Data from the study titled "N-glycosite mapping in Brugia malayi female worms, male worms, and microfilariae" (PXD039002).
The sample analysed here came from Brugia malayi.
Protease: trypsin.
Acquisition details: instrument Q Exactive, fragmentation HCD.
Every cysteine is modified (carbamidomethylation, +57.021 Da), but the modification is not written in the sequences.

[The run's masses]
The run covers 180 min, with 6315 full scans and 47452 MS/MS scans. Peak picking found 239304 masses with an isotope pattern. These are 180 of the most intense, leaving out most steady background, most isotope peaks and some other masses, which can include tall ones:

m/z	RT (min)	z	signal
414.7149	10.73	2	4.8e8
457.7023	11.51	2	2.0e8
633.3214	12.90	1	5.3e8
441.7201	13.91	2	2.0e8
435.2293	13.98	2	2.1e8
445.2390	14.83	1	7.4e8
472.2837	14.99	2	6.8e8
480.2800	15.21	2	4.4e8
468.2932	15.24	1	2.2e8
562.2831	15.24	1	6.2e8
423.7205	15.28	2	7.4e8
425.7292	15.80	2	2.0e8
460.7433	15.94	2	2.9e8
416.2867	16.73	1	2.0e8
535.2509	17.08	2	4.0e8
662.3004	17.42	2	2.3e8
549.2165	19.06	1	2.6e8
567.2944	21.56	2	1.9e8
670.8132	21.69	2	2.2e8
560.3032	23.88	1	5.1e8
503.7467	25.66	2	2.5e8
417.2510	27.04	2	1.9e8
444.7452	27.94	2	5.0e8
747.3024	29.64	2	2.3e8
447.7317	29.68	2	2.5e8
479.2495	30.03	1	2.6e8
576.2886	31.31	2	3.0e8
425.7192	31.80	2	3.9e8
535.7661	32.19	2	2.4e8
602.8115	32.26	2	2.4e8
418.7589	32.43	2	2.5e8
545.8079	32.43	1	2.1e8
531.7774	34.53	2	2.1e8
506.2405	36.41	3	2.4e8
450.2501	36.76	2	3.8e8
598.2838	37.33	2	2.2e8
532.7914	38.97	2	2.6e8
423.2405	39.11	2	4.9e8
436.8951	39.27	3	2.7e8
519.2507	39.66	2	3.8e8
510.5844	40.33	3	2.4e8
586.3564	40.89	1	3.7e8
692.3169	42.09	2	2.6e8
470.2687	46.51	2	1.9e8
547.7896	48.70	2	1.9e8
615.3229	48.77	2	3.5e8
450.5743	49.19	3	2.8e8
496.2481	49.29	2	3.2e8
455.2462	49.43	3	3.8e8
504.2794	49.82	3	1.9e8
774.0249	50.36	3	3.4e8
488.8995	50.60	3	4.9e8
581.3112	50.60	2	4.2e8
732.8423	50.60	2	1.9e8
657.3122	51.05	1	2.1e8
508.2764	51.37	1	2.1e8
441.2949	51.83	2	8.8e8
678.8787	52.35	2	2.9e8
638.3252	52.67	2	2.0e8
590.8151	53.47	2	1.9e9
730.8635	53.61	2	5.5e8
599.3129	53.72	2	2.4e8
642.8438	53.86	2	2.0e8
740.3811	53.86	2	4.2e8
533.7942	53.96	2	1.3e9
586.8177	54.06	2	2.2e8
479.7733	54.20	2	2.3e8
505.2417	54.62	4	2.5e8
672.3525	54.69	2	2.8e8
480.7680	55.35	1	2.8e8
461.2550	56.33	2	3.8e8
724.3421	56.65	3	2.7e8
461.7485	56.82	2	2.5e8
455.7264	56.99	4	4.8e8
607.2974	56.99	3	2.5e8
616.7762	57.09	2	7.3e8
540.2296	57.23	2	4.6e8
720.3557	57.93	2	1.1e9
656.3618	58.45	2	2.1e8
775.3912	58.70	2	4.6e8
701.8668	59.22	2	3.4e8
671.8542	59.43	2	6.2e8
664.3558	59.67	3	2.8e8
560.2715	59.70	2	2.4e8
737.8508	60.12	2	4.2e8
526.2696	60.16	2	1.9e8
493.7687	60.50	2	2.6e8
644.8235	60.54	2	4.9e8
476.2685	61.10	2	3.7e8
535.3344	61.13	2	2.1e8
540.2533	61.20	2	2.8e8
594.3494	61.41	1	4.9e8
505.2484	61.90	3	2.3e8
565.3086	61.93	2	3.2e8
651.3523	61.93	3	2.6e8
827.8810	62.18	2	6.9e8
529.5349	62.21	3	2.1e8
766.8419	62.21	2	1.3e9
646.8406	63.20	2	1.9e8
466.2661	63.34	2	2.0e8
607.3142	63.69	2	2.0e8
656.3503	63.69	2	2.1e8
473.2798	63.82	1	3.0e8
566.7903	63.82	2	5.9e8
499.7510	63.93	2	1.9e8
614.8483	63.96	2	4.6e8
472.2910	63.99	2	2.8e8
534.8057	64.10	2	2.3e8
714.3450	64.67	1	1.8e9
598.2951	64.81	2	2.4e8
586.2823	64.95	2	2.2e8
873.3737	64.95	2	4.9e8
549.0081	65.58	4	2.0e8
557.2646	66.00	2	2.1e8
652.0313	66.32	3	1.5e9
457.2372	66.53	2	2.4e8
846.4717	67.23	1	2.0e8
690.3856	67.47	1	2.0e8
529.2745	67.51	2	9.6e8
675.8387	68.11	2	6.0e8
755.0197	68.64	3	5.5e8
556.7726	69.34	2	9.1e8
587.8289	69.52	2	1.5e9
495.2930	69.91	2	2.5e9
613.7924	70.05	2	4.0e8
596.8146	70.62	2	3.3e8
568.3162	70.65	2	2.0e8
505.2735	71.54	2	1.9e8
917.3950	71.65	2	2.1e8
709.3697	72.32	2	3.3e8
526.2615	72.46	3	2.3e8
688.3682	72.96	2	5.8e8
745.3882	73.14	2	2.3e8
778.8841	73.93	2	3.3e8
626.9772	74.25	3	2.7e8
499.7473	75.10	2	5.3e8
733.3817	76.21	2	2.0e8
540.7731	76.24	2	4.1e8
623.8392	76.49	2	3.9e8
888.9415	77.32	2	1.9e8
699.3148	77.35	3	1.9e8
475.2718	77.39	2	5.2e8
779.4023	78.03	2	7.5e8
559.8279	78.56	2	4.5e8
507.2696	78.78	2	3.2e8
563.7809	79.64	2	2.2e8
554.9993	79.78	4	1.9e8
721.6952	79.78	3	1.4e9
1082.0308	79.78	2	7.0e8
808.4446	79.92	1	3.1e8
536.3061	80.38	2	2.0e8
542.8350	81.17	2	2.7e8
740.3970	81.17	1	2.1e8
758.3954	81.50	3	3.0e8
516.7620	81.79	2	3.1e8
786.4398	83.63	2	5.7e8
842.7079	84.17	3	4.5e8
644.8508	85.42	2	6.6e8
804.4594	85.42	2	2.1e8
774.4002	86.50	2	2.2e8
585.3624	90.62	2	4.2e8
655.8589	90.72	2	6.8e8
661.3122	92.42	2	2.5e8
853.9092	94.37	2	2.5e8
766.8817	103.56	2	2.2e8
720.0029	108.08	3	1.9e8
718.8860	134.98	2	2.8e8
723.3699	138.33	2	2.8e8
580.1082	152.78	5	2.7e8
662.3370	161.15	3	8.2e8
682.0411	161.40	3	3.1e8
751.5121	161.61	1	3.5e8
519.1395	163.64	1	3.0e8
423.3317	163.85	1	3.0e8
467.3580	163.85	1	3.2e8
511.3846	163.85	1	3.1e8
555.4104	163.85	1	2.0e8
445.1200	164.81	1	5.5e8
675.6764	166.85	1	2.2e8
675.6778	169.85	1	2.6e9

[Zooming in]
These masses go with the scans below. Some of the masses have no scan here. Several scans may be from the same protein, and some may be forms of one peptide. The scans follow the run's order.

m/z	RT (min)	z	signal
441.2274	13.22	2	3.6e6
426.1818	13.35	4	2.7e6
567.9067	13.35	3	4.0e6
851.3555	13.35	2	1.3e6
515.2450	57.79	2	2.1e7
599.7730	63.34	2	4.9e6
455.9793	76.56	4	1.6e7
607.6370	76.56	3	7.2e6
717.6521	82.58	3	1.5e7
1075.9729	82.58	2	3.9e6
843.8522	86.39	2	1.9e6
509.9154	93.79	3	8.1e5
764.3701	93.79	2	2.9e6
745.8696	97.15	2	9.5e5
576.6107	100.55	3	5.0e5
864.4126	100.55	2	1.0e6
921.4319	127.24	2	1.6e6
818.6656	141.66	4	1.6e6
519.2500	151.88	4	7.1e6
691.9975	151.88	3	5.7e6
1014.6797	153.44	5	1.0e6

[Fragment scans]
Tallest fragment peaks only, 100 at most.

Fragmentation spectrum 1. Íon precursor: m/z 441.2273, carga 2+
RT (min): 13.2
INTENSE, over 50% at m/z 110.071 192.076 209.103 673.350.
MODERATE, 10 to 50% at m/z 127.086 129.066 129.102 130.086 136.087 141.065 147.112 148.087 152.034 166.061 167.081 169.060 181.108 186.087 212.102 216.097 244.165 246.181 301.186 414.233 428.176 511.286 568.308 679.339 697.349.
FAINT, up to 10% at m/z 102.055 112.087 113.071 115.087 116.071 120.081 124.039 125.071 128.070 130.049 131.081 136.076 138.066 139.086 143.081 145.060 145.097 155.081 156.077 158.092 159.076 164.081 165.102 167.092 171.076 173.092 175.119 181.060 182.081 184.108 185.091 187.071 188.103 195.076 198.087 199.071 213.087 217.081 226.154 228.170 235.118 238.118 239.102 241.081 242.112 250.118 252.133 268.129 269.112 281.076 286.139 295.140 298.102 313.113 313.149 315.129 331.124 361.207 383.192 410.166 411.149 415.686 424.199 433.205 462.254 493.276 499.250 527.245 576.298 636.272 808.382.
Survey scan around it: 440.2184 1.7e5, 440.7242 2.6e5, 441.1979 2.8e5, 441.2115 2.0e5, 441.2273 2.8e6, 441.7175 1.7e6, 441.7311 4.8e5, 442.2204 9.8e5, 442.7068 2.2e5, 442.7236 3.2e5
Assignments: [(147.112, "y1"), (246.181, "y2"), (361.207, "y3"), (462.254, "y4"), (576.298, "y5"), (673.350, "y6"), (209.103, "b2"), (636.272, "b6"), (129.102, "y1-H2O"), (130.086, "y1-NH3"), (228.170, "y2-H2O"), (181.108, "a2"), (295.140, "internal PNT-H2O"), (313.113, "internal NTD-H2O"), (313.149, "internal PNT"), (331.124, "internal NTD"), (428.176, "internal PNTD"), (527.245, "internal PNTDV"), (110.071, "Imm-H")]
Putative peptide: AHPNTDVK (firm)
From: Bm14022 (Bm14022, A0A1P6BMR6)

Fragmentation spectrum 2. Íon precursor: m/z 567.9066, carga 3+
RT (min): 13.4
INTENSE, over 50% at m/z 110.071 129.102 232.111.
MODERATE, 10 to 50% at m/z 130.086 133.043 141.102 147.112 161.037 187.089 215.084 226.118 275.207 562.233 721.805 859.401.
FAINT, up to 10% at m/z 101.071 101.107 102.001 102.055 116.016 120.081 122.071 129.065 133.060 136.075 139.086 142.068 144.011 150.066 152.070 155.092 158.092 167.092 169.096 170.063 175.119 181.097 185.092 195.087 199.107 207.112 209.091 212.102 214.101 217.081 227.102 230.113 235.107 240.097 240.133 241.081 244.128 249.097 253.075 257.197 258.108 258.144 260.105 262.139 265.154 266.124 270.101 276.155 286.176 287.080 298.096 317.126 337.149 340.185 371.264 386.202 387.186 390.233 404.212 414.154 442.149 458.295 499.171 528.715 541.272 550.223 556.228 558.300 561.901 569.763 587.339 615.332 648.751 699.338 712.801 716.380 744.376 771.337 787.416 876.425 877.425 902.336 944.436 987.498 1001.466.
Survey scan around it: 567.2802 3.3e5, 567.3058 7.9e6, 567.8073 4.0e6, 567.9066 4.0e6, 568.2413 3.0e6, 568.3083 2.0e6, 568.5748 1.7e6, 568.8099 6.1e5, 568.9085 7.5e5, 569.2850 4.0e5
Assignments: [(147.112, "y1"), (276.155, "y2"), (404.212, "y3"), (541.272, "y4"), (699.338, "y6"), (944.436, "y9"), (1001.466, "y10"), (569.763, "y11++"), (721.805, "y14++"), (771.337, "y15++"), (260.105, "b2"), (317.126, "b3"), (129.102, "y1-H2O"), (130.086, "y1-NH3"), (258.144, "y2-H2O"), (386.202, "y3-H2O"), (387.186, "y3-NH3"), (712.801, "y14-H2O++"), (133.043, "a1"), (232.111, "a2"), (561.901, "precursor-H2O+++"), (562.233, "precursor-NH3+++"), (167.092, "internal HG-CO"), (195.087, "internal HG"), (226.118, "internal VGS-H2O"), (230.113, "internal QE-CO"), (240.097, "internal QE-H2O"), (244.128, "internal VGS"), (258.108, "internal QE"), (266.124, "internal HQ"), (270.101, "internal CH-CO"), (298.096, "internal CH"), (442.149, "internal GSCH"), (101.071, "Imm-Q"), (101.107, "Imm-K"), (102.055, "Imm-E"), (110.071, "Imm-H")]
Putative peptide: CVGSCHGGSTGTHQEK (firm)
From: Uncharacterized protein (Bm1_46770, A8Q956)

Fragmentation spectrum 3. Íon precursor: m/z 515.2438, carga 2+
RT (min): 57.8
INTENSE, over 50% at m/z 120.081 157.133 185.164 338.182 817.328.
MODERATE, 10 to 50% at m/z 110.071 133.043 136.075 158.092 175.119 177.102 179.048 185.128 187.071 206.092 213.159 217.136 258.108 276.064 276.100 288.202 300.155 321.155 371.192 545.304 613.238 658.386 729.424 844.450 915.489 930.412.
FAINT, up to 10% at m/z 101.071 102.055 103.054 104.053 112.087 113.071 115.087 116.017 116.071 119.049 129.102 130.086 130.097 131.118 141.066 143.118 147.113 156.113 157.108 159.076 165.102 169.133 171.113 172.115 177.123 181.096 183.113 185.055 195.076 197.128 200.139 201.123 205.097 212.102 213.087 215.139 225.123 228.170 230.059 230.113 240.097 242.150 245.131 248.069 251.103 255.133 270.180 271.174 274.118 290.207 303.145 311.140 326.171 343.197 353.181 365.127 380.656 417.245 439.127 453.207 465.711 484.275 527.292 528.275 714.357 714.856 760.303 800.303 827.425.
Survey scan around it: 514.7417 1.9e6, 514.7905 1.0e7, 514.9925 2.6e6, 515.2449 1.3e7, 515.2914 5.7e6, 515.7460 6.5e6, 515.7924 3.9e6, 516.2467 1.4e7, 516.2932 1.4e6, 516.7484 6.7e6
Assignments: [(175.119, "y1"), (338.182, "y2"), (453.207, "y3"), (613.238, "y4"), (760.303, "y5"), (380.656, "y5++"), (817.328, "y6"), (930.412, "y7"), (465.711, "y7++"), (213.159, "b2"), (270.180, "b3"), (417.245, "b4"), (157.108, "y1-H2O"), (158.092, "y1-NH3"), (321.155, "y2-NH3"), (800.303, "y6-NH3"), (185.164, "a2"), (143.118, "internal LG-CO"), (171.113, "internal LG"), (177.102, "internal GF-CO"), (205.097, "internal GF"), (248.069, "internal CD-CO"), (276.064, "internal CD"), (365.127, "internal GFC"), (439.127, "internal CDY"), (112.087, "Imm-R-NH3"), (120.081, "Imm-F"), (133.043, "Imm-C(cam)"), (136.075, "Imm-Y")]
Putative peptide: VLGFCDYR (firm)
From: Sodium/potassium-transporting ATPase subunit alpha (bma-eat-6, A0A0K0J331)
Probable second peptide in the scan: LADALQELR/2 at m/z 514.79, with b2 185.128, y2 288.202, b3 300.155, b4 371.192, b5 484.275, y4 545.304, y5 658.386, y6 729.424, y7 844.450, y8 915.489

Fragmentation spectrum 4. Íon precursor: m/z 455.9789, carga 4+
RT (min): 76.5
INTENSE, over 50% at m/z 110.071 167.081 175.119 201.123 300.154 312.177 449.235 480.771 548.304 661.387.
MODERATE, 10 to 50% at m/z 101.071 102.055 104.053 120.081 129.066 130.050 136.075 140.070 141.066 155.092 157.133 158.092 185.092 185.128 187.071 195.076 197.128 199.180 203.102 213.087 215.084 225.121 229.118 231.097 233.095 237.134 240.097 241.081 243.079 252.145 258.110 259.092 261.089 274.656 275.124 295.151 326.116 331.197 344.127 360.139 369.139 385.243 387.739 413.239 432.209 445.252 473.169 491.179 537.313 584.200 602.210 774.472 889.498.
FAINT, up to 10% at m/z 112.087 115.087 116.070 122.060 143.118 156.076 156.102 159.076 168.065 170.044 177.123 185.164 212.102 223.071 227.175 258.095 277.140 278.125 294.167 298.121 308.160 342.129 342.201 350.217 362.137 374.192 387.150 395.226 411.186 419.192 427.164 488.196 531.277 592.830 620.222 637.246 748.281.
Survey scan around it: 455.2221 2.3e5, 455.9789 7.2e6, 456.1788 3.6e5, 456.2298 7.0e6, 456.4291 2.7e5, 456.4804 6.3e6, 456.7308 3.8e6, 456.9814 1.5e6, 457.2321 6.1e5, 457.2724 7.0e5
Assignments: [(175.119, "y1"), (312.177, "y2"), (449.235, "y3"), (225.121, "y3++"), (548.304, "y4"), (274.656, "y4++"), (661.387, "y5"), (331.197, "y5++"), (774.472, "y6"), (387.739, "y6++"), (889.498, "y7"), (445.252, "y7++"), (480.771, "y8++"), (537.313, "y9++"), (261.089, "b2"), (362.137, "b3"), (491.179, "b4"), (620.222, "b5"), (748.281, "b6"), (158.092, "y1-NH3"), (294.167, "y2-H2O"), (295.151, "y2-NH3"), (432.209, "y3-NH3"), (531.277, "y4-NH3"), (592.830, "y10-NH3++"), (243.079, "b2-H2O"), (344.127, "b3-H2O"), (473.169, "b4-H2O"), (602.210, "b5-H2O"), (102.055, "a1"), (233.095, "a2"), (157.133, "internal LA-CO"), (159.076, "internal AD-CO"), (185.128, "internal LA"), (187.071, "internal AD"), (199.180, "internal II-CO"), (201.123, "internal DI-CO"), (203.102, "internal TE-CO"), (213.087, "internal TE-H2O"), (227.175, "internal II"), (229.118, "internal DI"), (231.097, "internal TE"), (237.134, "internal VH"), (240.097, "internal EQ-H2O"), (241.081, "internal EE-H2O"), (258.110, "internal EQ"), (259.092, "internal EE"), (275.124, "internal HH"), (300.154, "internal LAD"), (342.129, "internal TEE-H2O"), (342.201, "internal DII"), (350.217, "internal IVH"), (360.139, "internal TEE"), (369.139, "internal EEQ-H2O"), (374.192, "internal VHH"), (387.150, "internal EEQ"), (413.239, "internal LADI"), (488.196, "internal TEEQ"), (101.071, "Imm-Q"), (104.053, "Imm-M"), (110.071, "Imm-H"), (112.087, "Imm-R-NH3")]
Putative peptide: EMTEEQLADIIVHHR (firm)
From: Sodium/potassium-transporting ATPase subunit alpha (bma-eat-6, A0A0K0J331)

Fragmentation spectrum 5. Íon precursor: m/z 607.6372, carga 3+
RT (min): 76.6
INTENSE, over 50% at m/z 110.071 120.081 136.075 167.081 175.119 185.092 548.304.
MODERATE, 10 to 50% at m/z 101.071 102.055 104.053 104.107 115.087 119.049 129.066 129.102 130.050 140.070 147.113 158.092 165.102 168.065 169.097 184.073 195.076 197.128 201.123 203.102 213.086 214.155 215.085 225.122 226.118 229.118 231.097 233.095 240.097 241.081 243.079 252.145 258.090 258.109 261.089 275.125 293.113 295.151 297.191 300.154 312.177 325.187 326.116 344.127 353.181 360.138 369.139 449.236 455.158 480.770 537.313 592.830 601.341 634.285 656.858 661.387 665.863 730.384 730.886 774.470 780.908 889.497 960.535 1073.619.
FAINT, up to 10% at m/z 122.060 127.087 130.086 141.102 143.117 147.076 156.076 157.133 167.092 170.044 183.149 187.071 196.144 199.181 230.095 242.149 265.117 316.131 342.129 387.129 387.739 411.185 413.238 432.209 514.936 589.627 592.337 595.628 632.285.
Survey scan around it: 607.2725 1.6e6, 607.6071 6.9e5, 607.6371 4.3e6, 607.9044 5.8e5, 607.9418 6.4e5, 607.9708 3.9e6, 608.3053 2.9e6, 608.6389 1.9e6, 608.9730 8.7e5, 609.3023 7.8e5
The same neutral mass as scan 4, in a different charge state and at about the same time. The peaks in common include that scan's y3++, y4, y5, y6, y6++, y7, y8++ and y9++.
Assignments: [(175.119, "y1"), (312.177, "y2"), (449.236, "y3"), (225.122, "y3++"), (548.304, "y4"), (661.387, "y5"), (774.470, "y6"), (387.739, "y6++"), (889.497, "y7"), (960.535, "y8"), (480.770, "y8++"), (1073.619, "y9"), (537.313, "y9++"), (601.341, "y10++"), (665.863, "y11++"), (730.384, "y12++"), (780.908, "y13++"), (261.089, "b2"), (158.092, "y1-NH3"), (295.151, "y2-NH3"), (432.209, "y3-NH3"), (592.337, "y10-H2O++"), (592.830, "y10-NH3++"), (656.858, "y11-H2O++"), (243.079, "b2-H2O"), (344.127, "b3-H2O"), (102.055, "a1"), (233.095, "a2"), (300.154, "internal LAD"), (342.129, "internal TEE-H2O"), (360.138, "internal TEE"), (413.238, "internal LADI"), (101.071, "Imm-Q"), (104.053, "Imm-M"), (110.071, "Imm-H"), (730.886, "y12++ isotope")]
Putative peptide: EMTEEQLADIIVHHR (firm)
From: Sodium/potassium-transporting ATPase subunit alpha (bma-eat-6, A0A0K0J331)

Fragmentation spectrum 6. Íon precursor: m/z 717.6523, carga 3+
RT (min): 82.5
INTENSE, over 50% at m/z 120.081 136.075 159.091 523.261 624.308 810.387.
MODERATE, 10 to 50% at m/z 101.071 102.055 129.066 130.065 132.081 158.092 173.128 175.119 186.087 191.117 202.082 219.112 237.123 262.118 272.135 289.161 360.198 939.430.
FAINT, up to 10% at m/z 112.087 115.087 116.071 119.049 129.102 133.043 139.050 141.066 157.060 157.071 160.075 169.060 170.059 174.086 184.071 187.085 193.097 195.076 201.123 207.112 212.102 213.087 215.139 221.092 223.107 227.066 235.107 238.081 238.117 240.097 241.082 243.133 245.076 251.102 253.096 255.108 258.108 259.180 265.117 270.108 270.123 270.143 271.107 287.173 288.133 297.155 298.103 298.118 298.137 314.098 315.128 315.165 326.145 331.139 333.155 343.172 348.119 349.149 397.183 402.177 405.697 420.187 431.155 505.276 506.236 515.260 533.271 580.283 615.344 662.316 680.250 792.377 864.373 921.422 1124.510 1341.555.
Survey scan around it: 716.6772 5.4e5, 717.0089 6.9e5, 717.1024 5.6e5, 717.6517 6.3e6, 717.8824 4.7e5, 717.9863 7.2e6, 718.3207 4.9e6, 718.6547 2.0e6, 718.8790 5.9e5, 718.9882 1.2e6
Assignments: [(175.119, "y1"), (289.161, "y2"), (360.198, "y3"), (523.261, "y4"), (624.308, "y5"), (810.387, "y6"), (405.697, "y6++"), (939.430, "y7"), (1124.510, "y9"), (219.112, "b2"), (333.155, "b3"), (420.187, "b4"), (533.271, "b5"), (662.316, "b6"), (864.373, "b8"), (1341.555, "b12"), (158.092, "y1-NH3"), (272.135, "y2-NH3"), (343.172, "y3-NH3"), (506.236, "y4-NH3"), (792.377, "y6-H2O"), (397.183, "y6-NH3++"), (921.422, "y7-H2O"), (402.177, "b4-H2O"), (515.260, "b5-H2O"), (191.117, "a2"), (505.276, "a5"), (173.128, "internal SL-CO"), (174.086, "internal NS-CO"), (184.071, "internal NS-H2O"), (186.087, "internal GQ"), (193.097, "internal YG-CO"), (201.123, "internal SL"), (202.082, "internal NS"), (207.112, "internal YA-CO"), (215.139, "internal LE-CO"), (221.092, "internal YG"), (223.107, "internal SY-CO"), (227.066, "internal ED-H2O"), (235.107, "internal YA"), (237.123, "internal TY-CO"), (240.097, "internal QE-H2O"), (243.133, "internal LE"), (245.076, "internal ED"), (251.102, "internal SY"), (258.108, "internal QE"), (262.118, "internal FN"), (265.117, "internal TY"), (270.123, "internal WT-H2O"), (288.133, "internal WT"), (297.155, "internal NSL-H2O"), (315.128, "internal GQE"), (315.165, "internal NSL"), (331.139, "internal FNS-H2O"), (349.149, "internal FNS"), (101.071, "Imm-Q"), (102.055, "Imm-E"), (112.087, "Imm-R-NH3"), (120.081, "Imm-F"), (136.075, "Imm-Y"), (159.091, "Imm-W")]
Putative peptide: AFNSLEDSYGQEWTYANR (firm)
From: Sodium/potassium-transporting ATPase subunit alpha (bma-eat-6, A0A0K0J331)

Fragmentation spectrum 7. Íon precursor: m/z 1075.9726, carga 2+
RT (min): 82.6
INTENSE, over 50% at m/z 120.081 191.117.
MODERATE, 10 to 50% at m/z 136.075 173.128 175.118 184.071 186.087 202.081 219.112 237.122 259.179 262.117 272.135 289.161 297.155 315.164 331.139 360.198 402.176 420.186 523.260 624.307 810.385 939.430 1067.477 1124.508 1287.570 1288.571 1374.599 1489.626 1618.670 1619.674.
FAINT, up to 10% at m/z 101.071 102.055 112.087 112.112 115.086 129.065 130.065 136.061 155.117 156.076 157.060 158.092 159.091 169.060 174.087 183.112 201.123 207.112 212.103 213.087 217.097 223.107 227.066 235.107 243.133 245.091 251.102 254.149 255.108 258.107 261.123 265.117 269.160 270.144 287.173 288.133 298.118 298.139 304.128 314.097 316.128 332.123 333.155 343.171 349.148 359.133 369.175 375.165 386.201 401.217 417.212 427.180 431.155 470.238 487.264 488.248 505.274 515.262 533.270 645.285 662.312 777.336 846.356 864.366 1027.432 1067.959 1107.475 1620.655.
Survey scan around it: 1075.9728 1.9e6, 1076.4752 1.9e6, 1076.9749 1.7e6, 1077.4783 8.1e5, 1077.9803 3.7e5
The same neutral mass as scan 6, at another charge and at about the same time. The peaks in common include scan 6's y1, y2, y3, y4, y5, y6, y7 and y9.
Assignments: [(175.118, "y1"), (289.161, "y2"), (360.198, "y3"), (523.260, "y4"), (624.307, "y5"), (810.385, "y6"), (939.430, "y7"), (1067.477, "y8"), (1124.508, "y9"), (1287.570, "y10"), (1374.599, "y11"), (1489.626, "y12"), (1618.670, "y13"), (219.112, "b2"), (333.155, "b3"), (420.186, "b4"), (533.270, "b5"), (662.312, "b6"), (777.336, "b7"), (864.366, "b8"), (1027.432, "b9"), (158.092, "y1-NH3"), (272.135, "y2-NH3"), (343.171, "y3-NH3"), (1107.475, "y9-NH3"), (316.128, "b3-NH3"), (402.176, "b4-H2O"), (515.262, "b5-H2O"), (645.285, "b6-NH3"), (846.356, "b8-H2O"), (191.117, "a2"), (505.274, "a5"), (173.128, "internal SL-CO"), (174.087, "internal NS-CO"), (183.112, "internal SL-H2O"), (184.071, "internal NS-H2O"), (186.087, "internal GQ"), (201.123, "internal SL"), (202.081, "internal NS"), (207.112, "internal YA-CO"), (223.107, "internal SY-CO"), (235.107, "internal YA"), (237.122, "internal TY-CO"), (243.133, "internal LE"), (251.102, "internal SY"), (258.107, "internal QE"), (262.117, "internal FN"), (265.117, "internal TY"), (288.133, "internal WT"), (297.155, "internal NSL-H2O"), (315.164, "internal NSL"), (331.139, "internal FNS-H2O"), (349.148, "internal FNS"), (101.071, "Imm-Q"), (102.055, "Imm-E"), (112.087, "Imm-R-NH3"), (120.081, "Imm-F"), (136.075, "Imm-Y"), (159.091, "Imm-W"), (1288.571, "y10 isotope"), (1619.674, "y13 isotope")]
Putative peptide: AFNSLEDSYGQEWTYANR (firm)
From: Sodium/potassium-transporting ATPase subunit alpha (bma-eat-6, A0A0K0J331)

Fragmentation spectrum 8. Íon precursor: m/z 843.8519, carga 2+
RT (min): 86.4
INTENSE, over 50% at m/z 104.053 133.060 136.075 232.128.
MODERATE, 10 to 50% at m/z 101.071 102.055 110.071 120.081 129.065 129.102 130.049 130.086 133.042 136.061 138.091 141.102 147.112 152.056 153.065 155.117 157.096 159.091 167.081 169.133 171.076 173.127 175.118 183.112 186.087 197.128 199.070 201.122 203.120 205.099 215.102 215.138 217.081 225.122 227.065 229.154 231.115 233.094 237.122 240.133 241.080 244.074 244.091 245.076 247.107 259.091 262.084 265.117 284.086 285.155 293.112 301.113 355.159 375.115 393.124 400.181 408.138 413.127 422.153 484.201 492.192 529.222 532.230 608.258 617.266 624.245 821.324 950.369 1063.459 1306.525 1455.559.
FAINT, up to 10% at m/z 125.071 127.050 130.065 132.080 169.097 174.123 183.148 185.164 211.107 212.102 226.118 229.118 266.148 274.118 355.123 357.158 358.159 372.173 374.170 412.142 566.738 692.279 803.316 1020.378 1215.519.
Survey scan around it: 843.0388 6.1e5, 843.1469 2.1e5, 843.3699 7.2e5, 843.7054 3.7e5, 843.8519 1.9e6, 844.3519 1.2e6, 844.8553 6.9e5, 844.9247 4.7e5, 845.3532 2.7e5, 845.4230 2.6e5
Assignments: [(133.060, "y1"), (232.128, "y2"), (624.245, "y5"), (157.096, "b2"), (285.155, "b3"), (400.181, "b4"), (529.222, "b5"), (692.279, "b6"), (821.324, "b7"), (950.369, "b8"), (1063.459, "b9"), (1455.559, "b12"), (215.102, "y2-NH3"), (803.316, "b7-H2O"), (1306.525, "b11-H2O"), (129.102, "a2"), (301.113, "internal GQD"), (372.173, "internal EEL"), (375.115, "internal CTM-H2O"), (393.124, "internal CTM"), (408.138, "internal DEY"), (422.153, "internal EYE"), (492.192, "internal CTMV"), (101.071, "Imm-Q"), (102.055, "Imm-E"), (104.053, "Imm-M"), (133.042, "Imm-C(cam)"), (136.075, "Imm-Y")]
Putative peptide: VGQDEYEELCTMVN (firm)
From: Bm14022 (Bm14022, A0A1P6BMR6)

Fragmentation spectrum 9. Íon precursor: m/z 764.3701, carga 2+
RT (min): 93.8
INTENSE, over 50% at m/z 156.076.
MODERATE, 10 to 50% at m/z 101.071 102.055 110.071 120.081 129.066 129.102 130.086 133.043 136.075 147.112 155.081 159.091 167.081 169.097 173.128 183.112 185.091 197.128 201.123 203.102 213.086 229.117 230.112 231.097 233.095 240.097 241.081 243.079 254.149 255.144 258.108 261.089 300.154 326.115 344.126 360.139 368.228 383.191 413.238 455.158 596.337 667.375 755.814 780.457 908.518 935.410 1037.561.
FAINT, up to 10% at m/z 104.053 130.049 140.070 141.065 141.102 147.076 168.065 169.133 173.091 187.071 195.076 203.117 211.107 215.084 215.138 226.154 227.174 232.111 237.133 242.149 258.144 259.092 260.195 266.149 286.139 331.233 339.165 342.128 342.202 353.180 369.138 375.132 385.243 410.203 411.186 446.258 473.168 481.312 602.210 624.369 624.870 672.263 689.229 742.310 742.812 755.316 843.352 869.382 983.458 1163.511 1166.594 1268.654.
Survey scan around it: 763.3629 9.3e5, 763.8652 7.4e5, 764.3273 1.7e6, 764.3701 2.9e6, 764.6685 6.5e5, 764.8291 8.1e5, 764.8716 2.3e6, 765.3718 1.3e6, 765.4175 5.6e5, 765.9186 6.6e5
Compared with scan 4, the neutral mass is about 293.16 Da lighter. Shared peaks include scan 4's b2. Moved by the same mass: scan 4's y3 to 156.076 (y1 here), y4 to 255.144 (y2 here), y5 to 368.228 (y3 here), y6 to 481.312 (y4 here), y7 to 596.337 (y5 here).
Assignments: [(156.076, "y1"), (255.144, "y2"), (368.228, "y3"), (481.312, "y4"), (596.337, "y5"), (667.375, "y6"), (780.457, "y7"), (908.518, "y8"), (1037.561, "y9"), (1166.594, "y10"), (261.089, "b2"), (237.133, "y2-H2O"), (243.079, "b2-H2O"), (344.126, "b3-H2O"), (473.168, "b4-H2O"), (602.210, "b5-H2O"), (843.352, "b7-H2O"), (102.055, "a1"), (233.095, "a2"), (300.154, "internal LAD"), (342.128, "internal TEE-H2O"), (342.202, "internal DII"), (360.139, "internal TEE"), (413.238, "internal LADI"), (101.071, "Imm-Q"), (104.053, "Imm-M"), (110.071, "Imm-H")]
Putative peptide: EMTEEQLADIIVH (firm)
From: Sodium/potassium-transporting ATPase subunit alpha (bma-eat-6, A0A0K0J331)

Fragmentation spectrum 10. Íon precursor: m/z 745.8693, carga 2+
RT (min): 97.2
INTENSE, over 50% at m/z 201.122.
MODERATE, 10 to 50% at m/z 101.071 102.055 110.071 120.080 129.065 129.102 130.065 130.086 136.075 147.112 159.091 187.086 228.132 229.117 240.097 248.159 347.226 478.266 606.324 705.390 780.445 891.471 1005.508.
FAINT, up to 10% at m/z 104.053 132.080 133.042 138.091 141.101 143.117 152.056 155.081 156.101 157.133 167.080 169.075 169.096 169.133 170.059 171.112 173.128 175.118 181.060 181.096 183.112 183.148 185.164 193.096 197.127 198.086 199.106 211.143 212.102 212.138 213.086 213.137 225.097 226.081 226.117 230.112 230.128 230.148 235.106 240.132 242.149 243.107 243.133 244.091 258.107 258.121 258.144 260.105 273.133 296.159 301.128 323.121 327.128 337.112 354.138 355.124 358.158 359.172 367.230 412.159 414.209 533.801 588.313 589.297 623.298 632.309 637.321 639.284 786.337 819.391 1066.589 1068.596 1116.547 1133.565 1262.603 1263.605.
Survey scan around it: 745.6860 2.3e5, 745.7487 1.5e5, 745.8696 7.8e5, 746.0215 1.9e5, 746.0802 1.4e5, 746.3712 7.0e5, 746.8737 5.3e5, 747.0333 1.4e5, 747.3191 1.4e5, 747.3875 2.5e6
Assignments: [(147.112, "y1"), (248.159, "y2"), (347.226, "y3"), (478.266, "y4"), (606.324, "y5"), (705.390, "y6"), (891.471, "y7"), (1005.508, "y8"), (1133.565, "y9"), (1262.603, "y10"), (229.117, "b2"), (358.158, "b3"), (786.337, "b6"), (129.102, "y1-H2O"), (130.086, "y1-NH3"), (230.148, "y2-H2O"), (588.313, "y5-H2O"), (589.297, "y5-NH3"), (1116.547, "y9-NH3"), (623.298, "y10-NH3++"), (201.122, "a2"), (359.172, "internal VQM"), (414.209, "internal WVQ"), (101.071, "Imm-Q"), (102.055, "Imm-E"), (104.053, "Imm-M"), (159.091, "Imm-W"), (1263.605, "y10 isotope")]
Putative peptide: DLEQNWVQMVTK (firm)
From: Pre-mRNA-splicing factor SPF27 (bma-bcas-2, A0A0H5S9S7)

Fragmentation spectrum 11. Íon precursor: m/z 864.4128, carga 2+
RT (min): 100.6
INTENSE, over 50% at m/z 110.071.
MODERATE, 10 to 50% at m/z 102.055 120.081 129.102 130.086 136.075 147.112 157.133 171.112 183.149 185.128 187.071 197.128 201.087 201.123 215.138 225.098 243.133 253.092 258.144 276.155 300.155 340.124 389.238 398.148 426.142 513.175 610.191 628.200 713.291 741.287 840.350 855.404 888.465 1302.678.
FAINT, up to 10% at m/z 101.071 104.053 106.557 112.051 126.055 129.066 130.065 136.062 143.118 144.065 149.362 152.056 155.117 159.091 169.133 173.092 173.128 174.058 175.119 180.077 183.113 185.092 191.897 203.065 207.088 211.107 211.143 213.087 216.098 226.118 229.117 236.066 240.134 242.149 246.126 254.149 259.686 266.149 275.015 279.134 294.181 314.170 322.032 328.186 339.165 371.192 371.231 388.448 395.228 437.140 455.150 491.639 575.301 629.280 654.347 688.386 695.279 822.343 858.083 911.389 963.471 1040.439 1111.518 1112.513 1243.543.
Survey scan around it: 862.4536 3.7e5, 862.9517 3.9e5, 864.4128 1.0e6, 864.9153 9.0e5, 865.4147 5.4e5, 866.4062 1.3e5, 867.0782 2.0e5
Assignments: [(147.112, "y1"), (276.155, "y2"), (389.238, "y3"), (575.301, "y5"), (688.386, "y6"), (888.465, "y8"), (1302.678, "y12"), (174.058, "b1"), (426.142, "b3"), (513.175, "b4"), (628.200, "b5"), (741.287, "b6"), (840.350, "b7"), (911.389, "b8"), (1040.439, "b9"), (129.102, "y1-H2O"), (130.086, "y1-NH3"), (258.144, "y2-H2O"), (371.231, "y3-H2O"), (610.191, "b5-H2O"), (822.343, "b7-H2O"), (398.148, "a3"), (713.291, "a6"), (855.404, "precursor-H2O++"), (143.118, "internal VA-CO"), (171.112, "internal VA"), (173.092, "internal AE-CO"), (187.071, "internal GE"), (201.087, "internal AE"), (201.123, "internal DL-CO"), (203.065, "internal SD"), (207.088, "internal HS-H2O"), (215.138, "internal EL-CO"), (225.098, "internal HS"), (229.117, "internal DL"), (243.133, "internal EL"), (253.092, "internal DH"), (300.155, "internal VAE"), (314.170, "internal AEL"), (328.186, "internal DLV"), (340.124, "internal DHS"), (371.192, "internal AELG"), (455.150, "internal DHSD"), (102.055, "Imm-E"), (104.053, "Imm-M"), (110.071, "Imm-H")]
Putative peptide: [Acetyl]-MDHSDLVAELGEIEK (firm)
From: BMA-GFI-2 (Bma-gfi-2, A0A0K0JFZ2)

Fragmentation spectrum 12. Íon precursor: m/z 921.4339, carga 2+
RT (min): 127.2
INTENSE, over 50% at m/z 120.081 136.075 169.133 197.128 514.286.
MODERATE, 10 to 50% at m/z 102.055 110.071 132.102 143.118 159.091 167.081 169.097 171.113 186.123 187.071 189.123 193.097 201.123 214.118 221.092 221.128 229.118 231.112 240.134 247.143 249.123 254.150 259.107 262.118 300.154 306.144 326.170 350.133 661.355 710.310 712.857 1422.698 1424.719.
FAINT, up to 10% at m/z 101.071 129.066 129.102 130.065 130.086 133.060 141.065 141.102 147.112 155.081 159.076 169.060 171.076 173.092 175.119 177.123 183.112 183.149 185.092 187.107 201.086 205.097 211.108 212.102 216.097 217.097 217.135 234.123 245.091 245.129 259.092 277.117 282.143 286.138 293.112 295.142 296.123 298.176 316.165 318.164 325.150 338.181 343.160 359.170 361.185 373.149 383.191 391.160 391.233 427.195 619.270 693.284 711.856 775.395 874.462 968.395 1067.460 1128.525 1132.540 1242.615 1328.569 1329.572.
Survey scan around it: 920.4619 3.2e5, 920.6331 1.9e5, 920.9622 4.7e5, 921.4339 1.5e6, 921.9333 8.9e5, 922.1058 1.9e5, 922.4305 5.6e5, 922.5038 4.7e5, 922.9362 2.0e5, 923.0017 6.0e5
Assignments: [(132.102, "y1"), (189.123, "y2"), (318.164, "y3"), (514.286, "y5"), (661.355, "y6"), (775.395, "y7"), (874.462, "y8"), (1132.540, "y10"), (221.092, "b2"), (350.133, "b3"), (710.310, "b6"), (968.395, "b8"), (1067.460, "b9"), (1328.569, "b11"), (171.113, "y2-H2O"), (300.154, "y3-H2O"), (693.284, "b6-NH3"), (193.097, "a2"), (286.138, "internal VEG"), (325.150, "internal NVE-H2O"), (326.170, "internal PVE"), (343.160, "internal NVE"), (359.170, "internal NFP"), (361.185, "internal FNV"), (373.149, "internal EFN-H2O"), (383.191, "internal PVEG"), (391.160, "internal EFN"), (102.055, "Imm-E"), (120.081, "Imm-F"), (136.075, "Imm-Y"), (1329.572, "b11 isotope")]
Putative peptide: GYEFNVEEVNFPVEGL (firm)
From: Sodium/potassium-transporting ATPase subunit alpha (bma-eat-6, A0A0K0J331)

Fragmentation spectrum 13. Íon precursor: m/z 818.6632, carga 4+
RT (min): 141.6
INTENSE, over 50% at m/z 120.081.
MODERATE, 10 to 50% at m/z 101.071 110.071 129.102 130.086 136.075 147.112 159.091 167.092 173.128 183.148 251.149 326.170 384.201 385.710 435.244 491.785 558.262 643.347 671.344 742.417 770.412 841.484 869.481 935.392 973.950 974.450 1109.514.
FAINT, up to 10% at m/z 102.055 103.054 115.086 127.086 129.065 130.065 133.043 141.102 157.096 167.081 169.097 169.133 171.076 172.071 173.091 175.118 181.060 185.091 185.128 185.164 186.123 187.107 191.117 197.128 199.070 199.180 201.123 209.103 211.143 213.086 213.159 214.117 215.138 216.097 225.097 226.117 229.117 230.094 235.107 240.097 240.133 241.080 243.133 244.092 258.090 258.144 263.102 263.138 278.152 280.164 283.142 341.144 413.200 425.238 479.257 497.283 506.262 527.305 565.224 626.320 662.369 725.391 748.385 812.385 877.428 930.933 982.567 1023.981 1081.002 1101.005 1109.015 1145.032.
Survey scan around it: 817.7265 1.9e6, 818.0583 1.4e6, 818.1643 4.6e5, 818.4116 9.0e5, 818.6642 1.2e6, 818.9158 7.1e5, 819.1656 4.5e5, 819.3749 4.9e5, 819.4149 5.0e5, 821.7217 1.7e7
Assignments: [(147.112, "y1"), (565.224, "y4"), (935.392, "y7"), (973.950, "y16++"), (1109.015, "y19++"), (558.262, "b5"), (671.344, "b6"), (770.412, "b7"), (385.710, "b7++"), (869.481, "b8"), (435.244, "b8++"), (982.567, "b9"), (491.785, "b9++"), (527.305, "b10++"), (662.369, "b13++"), (129.102, "y1-H2O"), (130.086, "y1-NH3"), (258.144, "y2-H2O"), (643.347, "a6"), (742.417, "a7"), (841.484, "a8"), (326.170, "internal PID"), (413.200, "internal SPID"), (425.238, "internal PIDV"), (102.055, "Imm-E"), (110.071, "Imm-H"), (133.043, "Imm-C(cam)"), (136.075, "Imm-Y"), (974.450, "y16++ isotope"), (1109.514, "y19++ isotope")]
Putative peptide: RNETGIVVLAGNVSPIDVYSHIPCICEEK at M+2 (good)
From: Bm14022 (Bm14022, A0A1P6BMR6)

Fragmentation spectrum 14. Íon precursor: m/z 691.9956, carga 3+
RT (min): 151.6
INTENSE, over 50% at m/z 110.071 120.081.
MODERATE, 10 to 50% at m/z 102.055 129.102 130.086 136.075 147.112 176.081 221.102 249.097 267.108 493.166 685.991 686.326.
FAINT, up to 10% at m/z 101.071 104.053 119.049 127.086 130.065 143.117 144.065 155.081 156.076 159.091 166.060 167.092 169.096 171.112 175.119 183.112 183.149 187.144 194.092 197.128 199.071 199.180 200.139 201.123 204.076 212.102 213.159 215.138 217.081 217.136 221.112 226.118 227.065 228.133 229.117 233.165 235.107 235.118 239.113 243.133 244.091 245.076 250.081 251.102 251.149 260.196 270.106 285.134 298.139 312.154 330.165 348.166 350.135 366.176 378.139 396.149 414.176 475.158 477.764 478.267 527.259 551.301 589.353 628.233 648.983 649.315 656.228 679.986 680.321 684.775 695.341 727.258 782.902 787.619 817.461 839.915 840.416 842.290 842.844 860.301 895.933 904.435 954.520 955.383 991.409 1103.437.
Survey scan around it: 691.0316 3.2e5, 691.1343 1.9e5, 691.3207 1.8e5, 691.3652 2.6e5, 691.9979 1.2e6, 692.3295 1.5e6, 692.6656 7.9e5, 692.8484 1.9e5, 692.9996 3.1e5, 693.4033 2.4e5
Assignments: [(147.112, "y1"), (260.196, "y2"), (187.144, "y3++"), (589.353, "y5"), (817.461, "y7"), (954.520, "y8"), (477.764, "y8++"), (551.301, "y9++"), (839.915, "y14++"), (904.435, "y15++"), (648.983, "y16+++"), (267.108, "b2"), (396.149, "b3"), (860.301, "b7"), (129.102, "y1-H2O"), (130.086, "y1-NH3"), (249.097, "b2-H2O"), (378.139, "b3-H2O"), (493.166, "b4-H2O"), (656.228, "b5-H2O"), (727.258, "b6-H2O"), (842.290, "b7-H2O"), (955.383, "b8-H2O"), (684.775, "b11-H2O++"), (102.055, "a1"), (239.113, "a2"), (685.991, "precursor-H2O+++"), (199.071, "internal SE-H2O"), (201.123, "internal DL-CO"), (215.138, "internal EL-CO"), (217.081, "internal SE"), (227.065, "internal ED-H2O"), (229.117, "internal DL"), (235.107, "internal YA"), (243.133, "internal EL"), (245.076, "internal ED"), (285.134, "internal FH"), (312.154, "internal SEL-H2O"), (330.165, "internal SEL"), (348.166, "internal HEV-H2O"), (350.135, "internal DYA"), (366.176, "internal HEV"), (414.176, "internal FHE"), (527.259, "internal LFHE"), (110.071, "Imm-H"), (120.081, "Imm-F"), (136.075, "Imm-Y"), (478.267, "y8++ isotope"), (649.315, "y16+++ isotope"), (686.326, "precursor-H2O+++ isotope")]
Putative peptide: EHEDYADLFHEVSELIK (firm)
From: Bm14022 (Bm14022, A0A1P6BMR6)

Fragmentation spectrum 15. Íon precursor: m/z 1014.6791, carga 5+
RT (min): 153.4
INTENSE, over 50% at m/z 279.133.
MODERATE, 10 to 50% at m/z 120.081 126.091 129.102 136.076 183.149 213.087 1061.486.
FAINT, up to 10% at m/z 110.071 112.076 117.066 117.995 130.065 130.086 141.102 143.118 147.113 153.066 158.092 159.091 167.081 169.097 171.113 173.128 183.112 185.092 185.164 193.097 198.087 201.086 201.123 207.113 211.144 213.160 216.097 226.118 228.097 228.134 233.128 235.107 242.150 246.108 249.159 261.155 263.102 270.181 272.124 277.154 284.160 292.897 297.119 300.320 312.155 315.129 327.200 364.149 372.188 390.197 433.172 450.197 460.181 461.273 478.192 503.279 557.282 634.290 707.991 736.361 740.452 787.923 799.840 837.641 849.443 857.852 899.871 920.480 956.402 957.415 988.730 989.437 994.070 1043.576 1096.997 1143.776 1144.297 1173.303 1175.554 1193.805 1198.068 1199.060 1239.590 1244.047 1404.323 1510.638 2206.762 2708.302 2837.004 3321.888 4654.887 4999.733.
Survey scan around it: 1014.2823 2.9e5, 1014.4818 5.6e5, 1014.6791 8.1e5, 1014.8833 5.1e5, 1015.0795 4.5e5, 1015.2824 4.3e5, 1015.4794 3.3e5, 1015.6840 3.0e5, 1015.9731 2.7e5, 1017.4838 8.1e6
Assignments: nothing assigned
Putative peptide: not identified

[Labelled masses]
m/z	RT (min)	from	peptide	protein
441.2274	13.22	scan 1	AHPNTDVK	Bm14022 (A0A1P6BMR6)
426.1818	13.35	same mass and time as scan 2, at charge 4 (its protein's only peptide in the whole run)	CVGSCHGGSTGTHQEK	Uncharacterized protein (A8Q956) (rests on one peptide)
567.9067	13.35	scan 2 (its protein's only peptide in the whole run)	CVGSCHGGSTGTHQEK	Uncharacterized protein (A8Q956) (rests on one peptide)
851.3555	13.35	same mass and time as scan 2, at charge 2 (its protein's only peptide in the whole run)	CVGSCHGGSTGTHQEK	Uncharacterized protein (A8Q956) (rests on one peptide)
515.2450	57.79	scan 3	VLGFCDYR	bma-eat-6
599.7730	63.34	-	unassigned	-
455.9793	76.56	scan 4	EMTEEQLADIIVHHR	bma-eat-6
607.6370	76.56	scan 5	EMTEEQLADIIVHHR	bma-eat-6
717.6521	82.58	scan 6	AFNSLEDSYGQEWTYANR	bma-eat-6
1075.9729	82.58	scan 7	AFNSLEDSYGQEWTYANR	bma-eat-6
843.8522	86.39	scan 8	VGQDEYEELCTMVN	Bm14022 (A0A1P6BMR6)
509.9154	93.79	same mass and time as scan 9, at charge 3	EMTEEQLADIIVH	bma-eat-6
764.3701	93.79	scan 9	EMTEEQLADIIVH	bma-eat-6
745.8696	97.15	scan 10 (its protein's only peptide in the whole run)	DLEQNWVQMVTK	bma-bcas-2 (rests on one peptide)
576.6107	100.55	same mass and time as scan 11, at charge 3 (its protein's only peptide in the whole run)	[Acetyl]-MDHSDLVAELGEIEK	Bma-gfi-2 (rests on one peptide)
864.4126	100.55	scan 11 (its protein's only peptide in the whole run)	[Acetyl]-MDHSDLVAELGEIEK	Bma-gfi-2 (rests on one peptide)
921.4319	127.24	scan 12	GYEFNVEEVNFPVEGL	bma-eat-6
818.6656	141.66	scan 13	RNETGIVVLAGNVSPIDVYSHIPCICEEK at M+2	Bm14022 (A0A1P6BMR6)
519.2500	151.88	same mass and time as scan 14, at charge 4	EHEDYADLFHEVSELIK	Bm14022 (A0A1P6BMR6)
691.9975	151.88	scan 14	EHEDYADLFHEVSELIK	Bm14022 (A0A1P6BMR6)
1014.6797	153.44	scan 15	unassigned	-

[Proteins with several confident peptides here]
- Scans 1, 8, 13 and 14: 4 peptides of Bm14022 (Bm14022, A0A1P6BMR6). These scans cover residues 6-13, 41-54, 96-124 and 154-170 of its 176 residues.
- Scans 3, 4, 5, 6, 7, 9 and 12: 5 peptides of Sodium/potassium-transporting ATPase subunit alpha (bma-eat-6, A0A0K0J331). These scans cover residues 541-548, 557-572, 661-675 and 883-900 of its 1012 residues.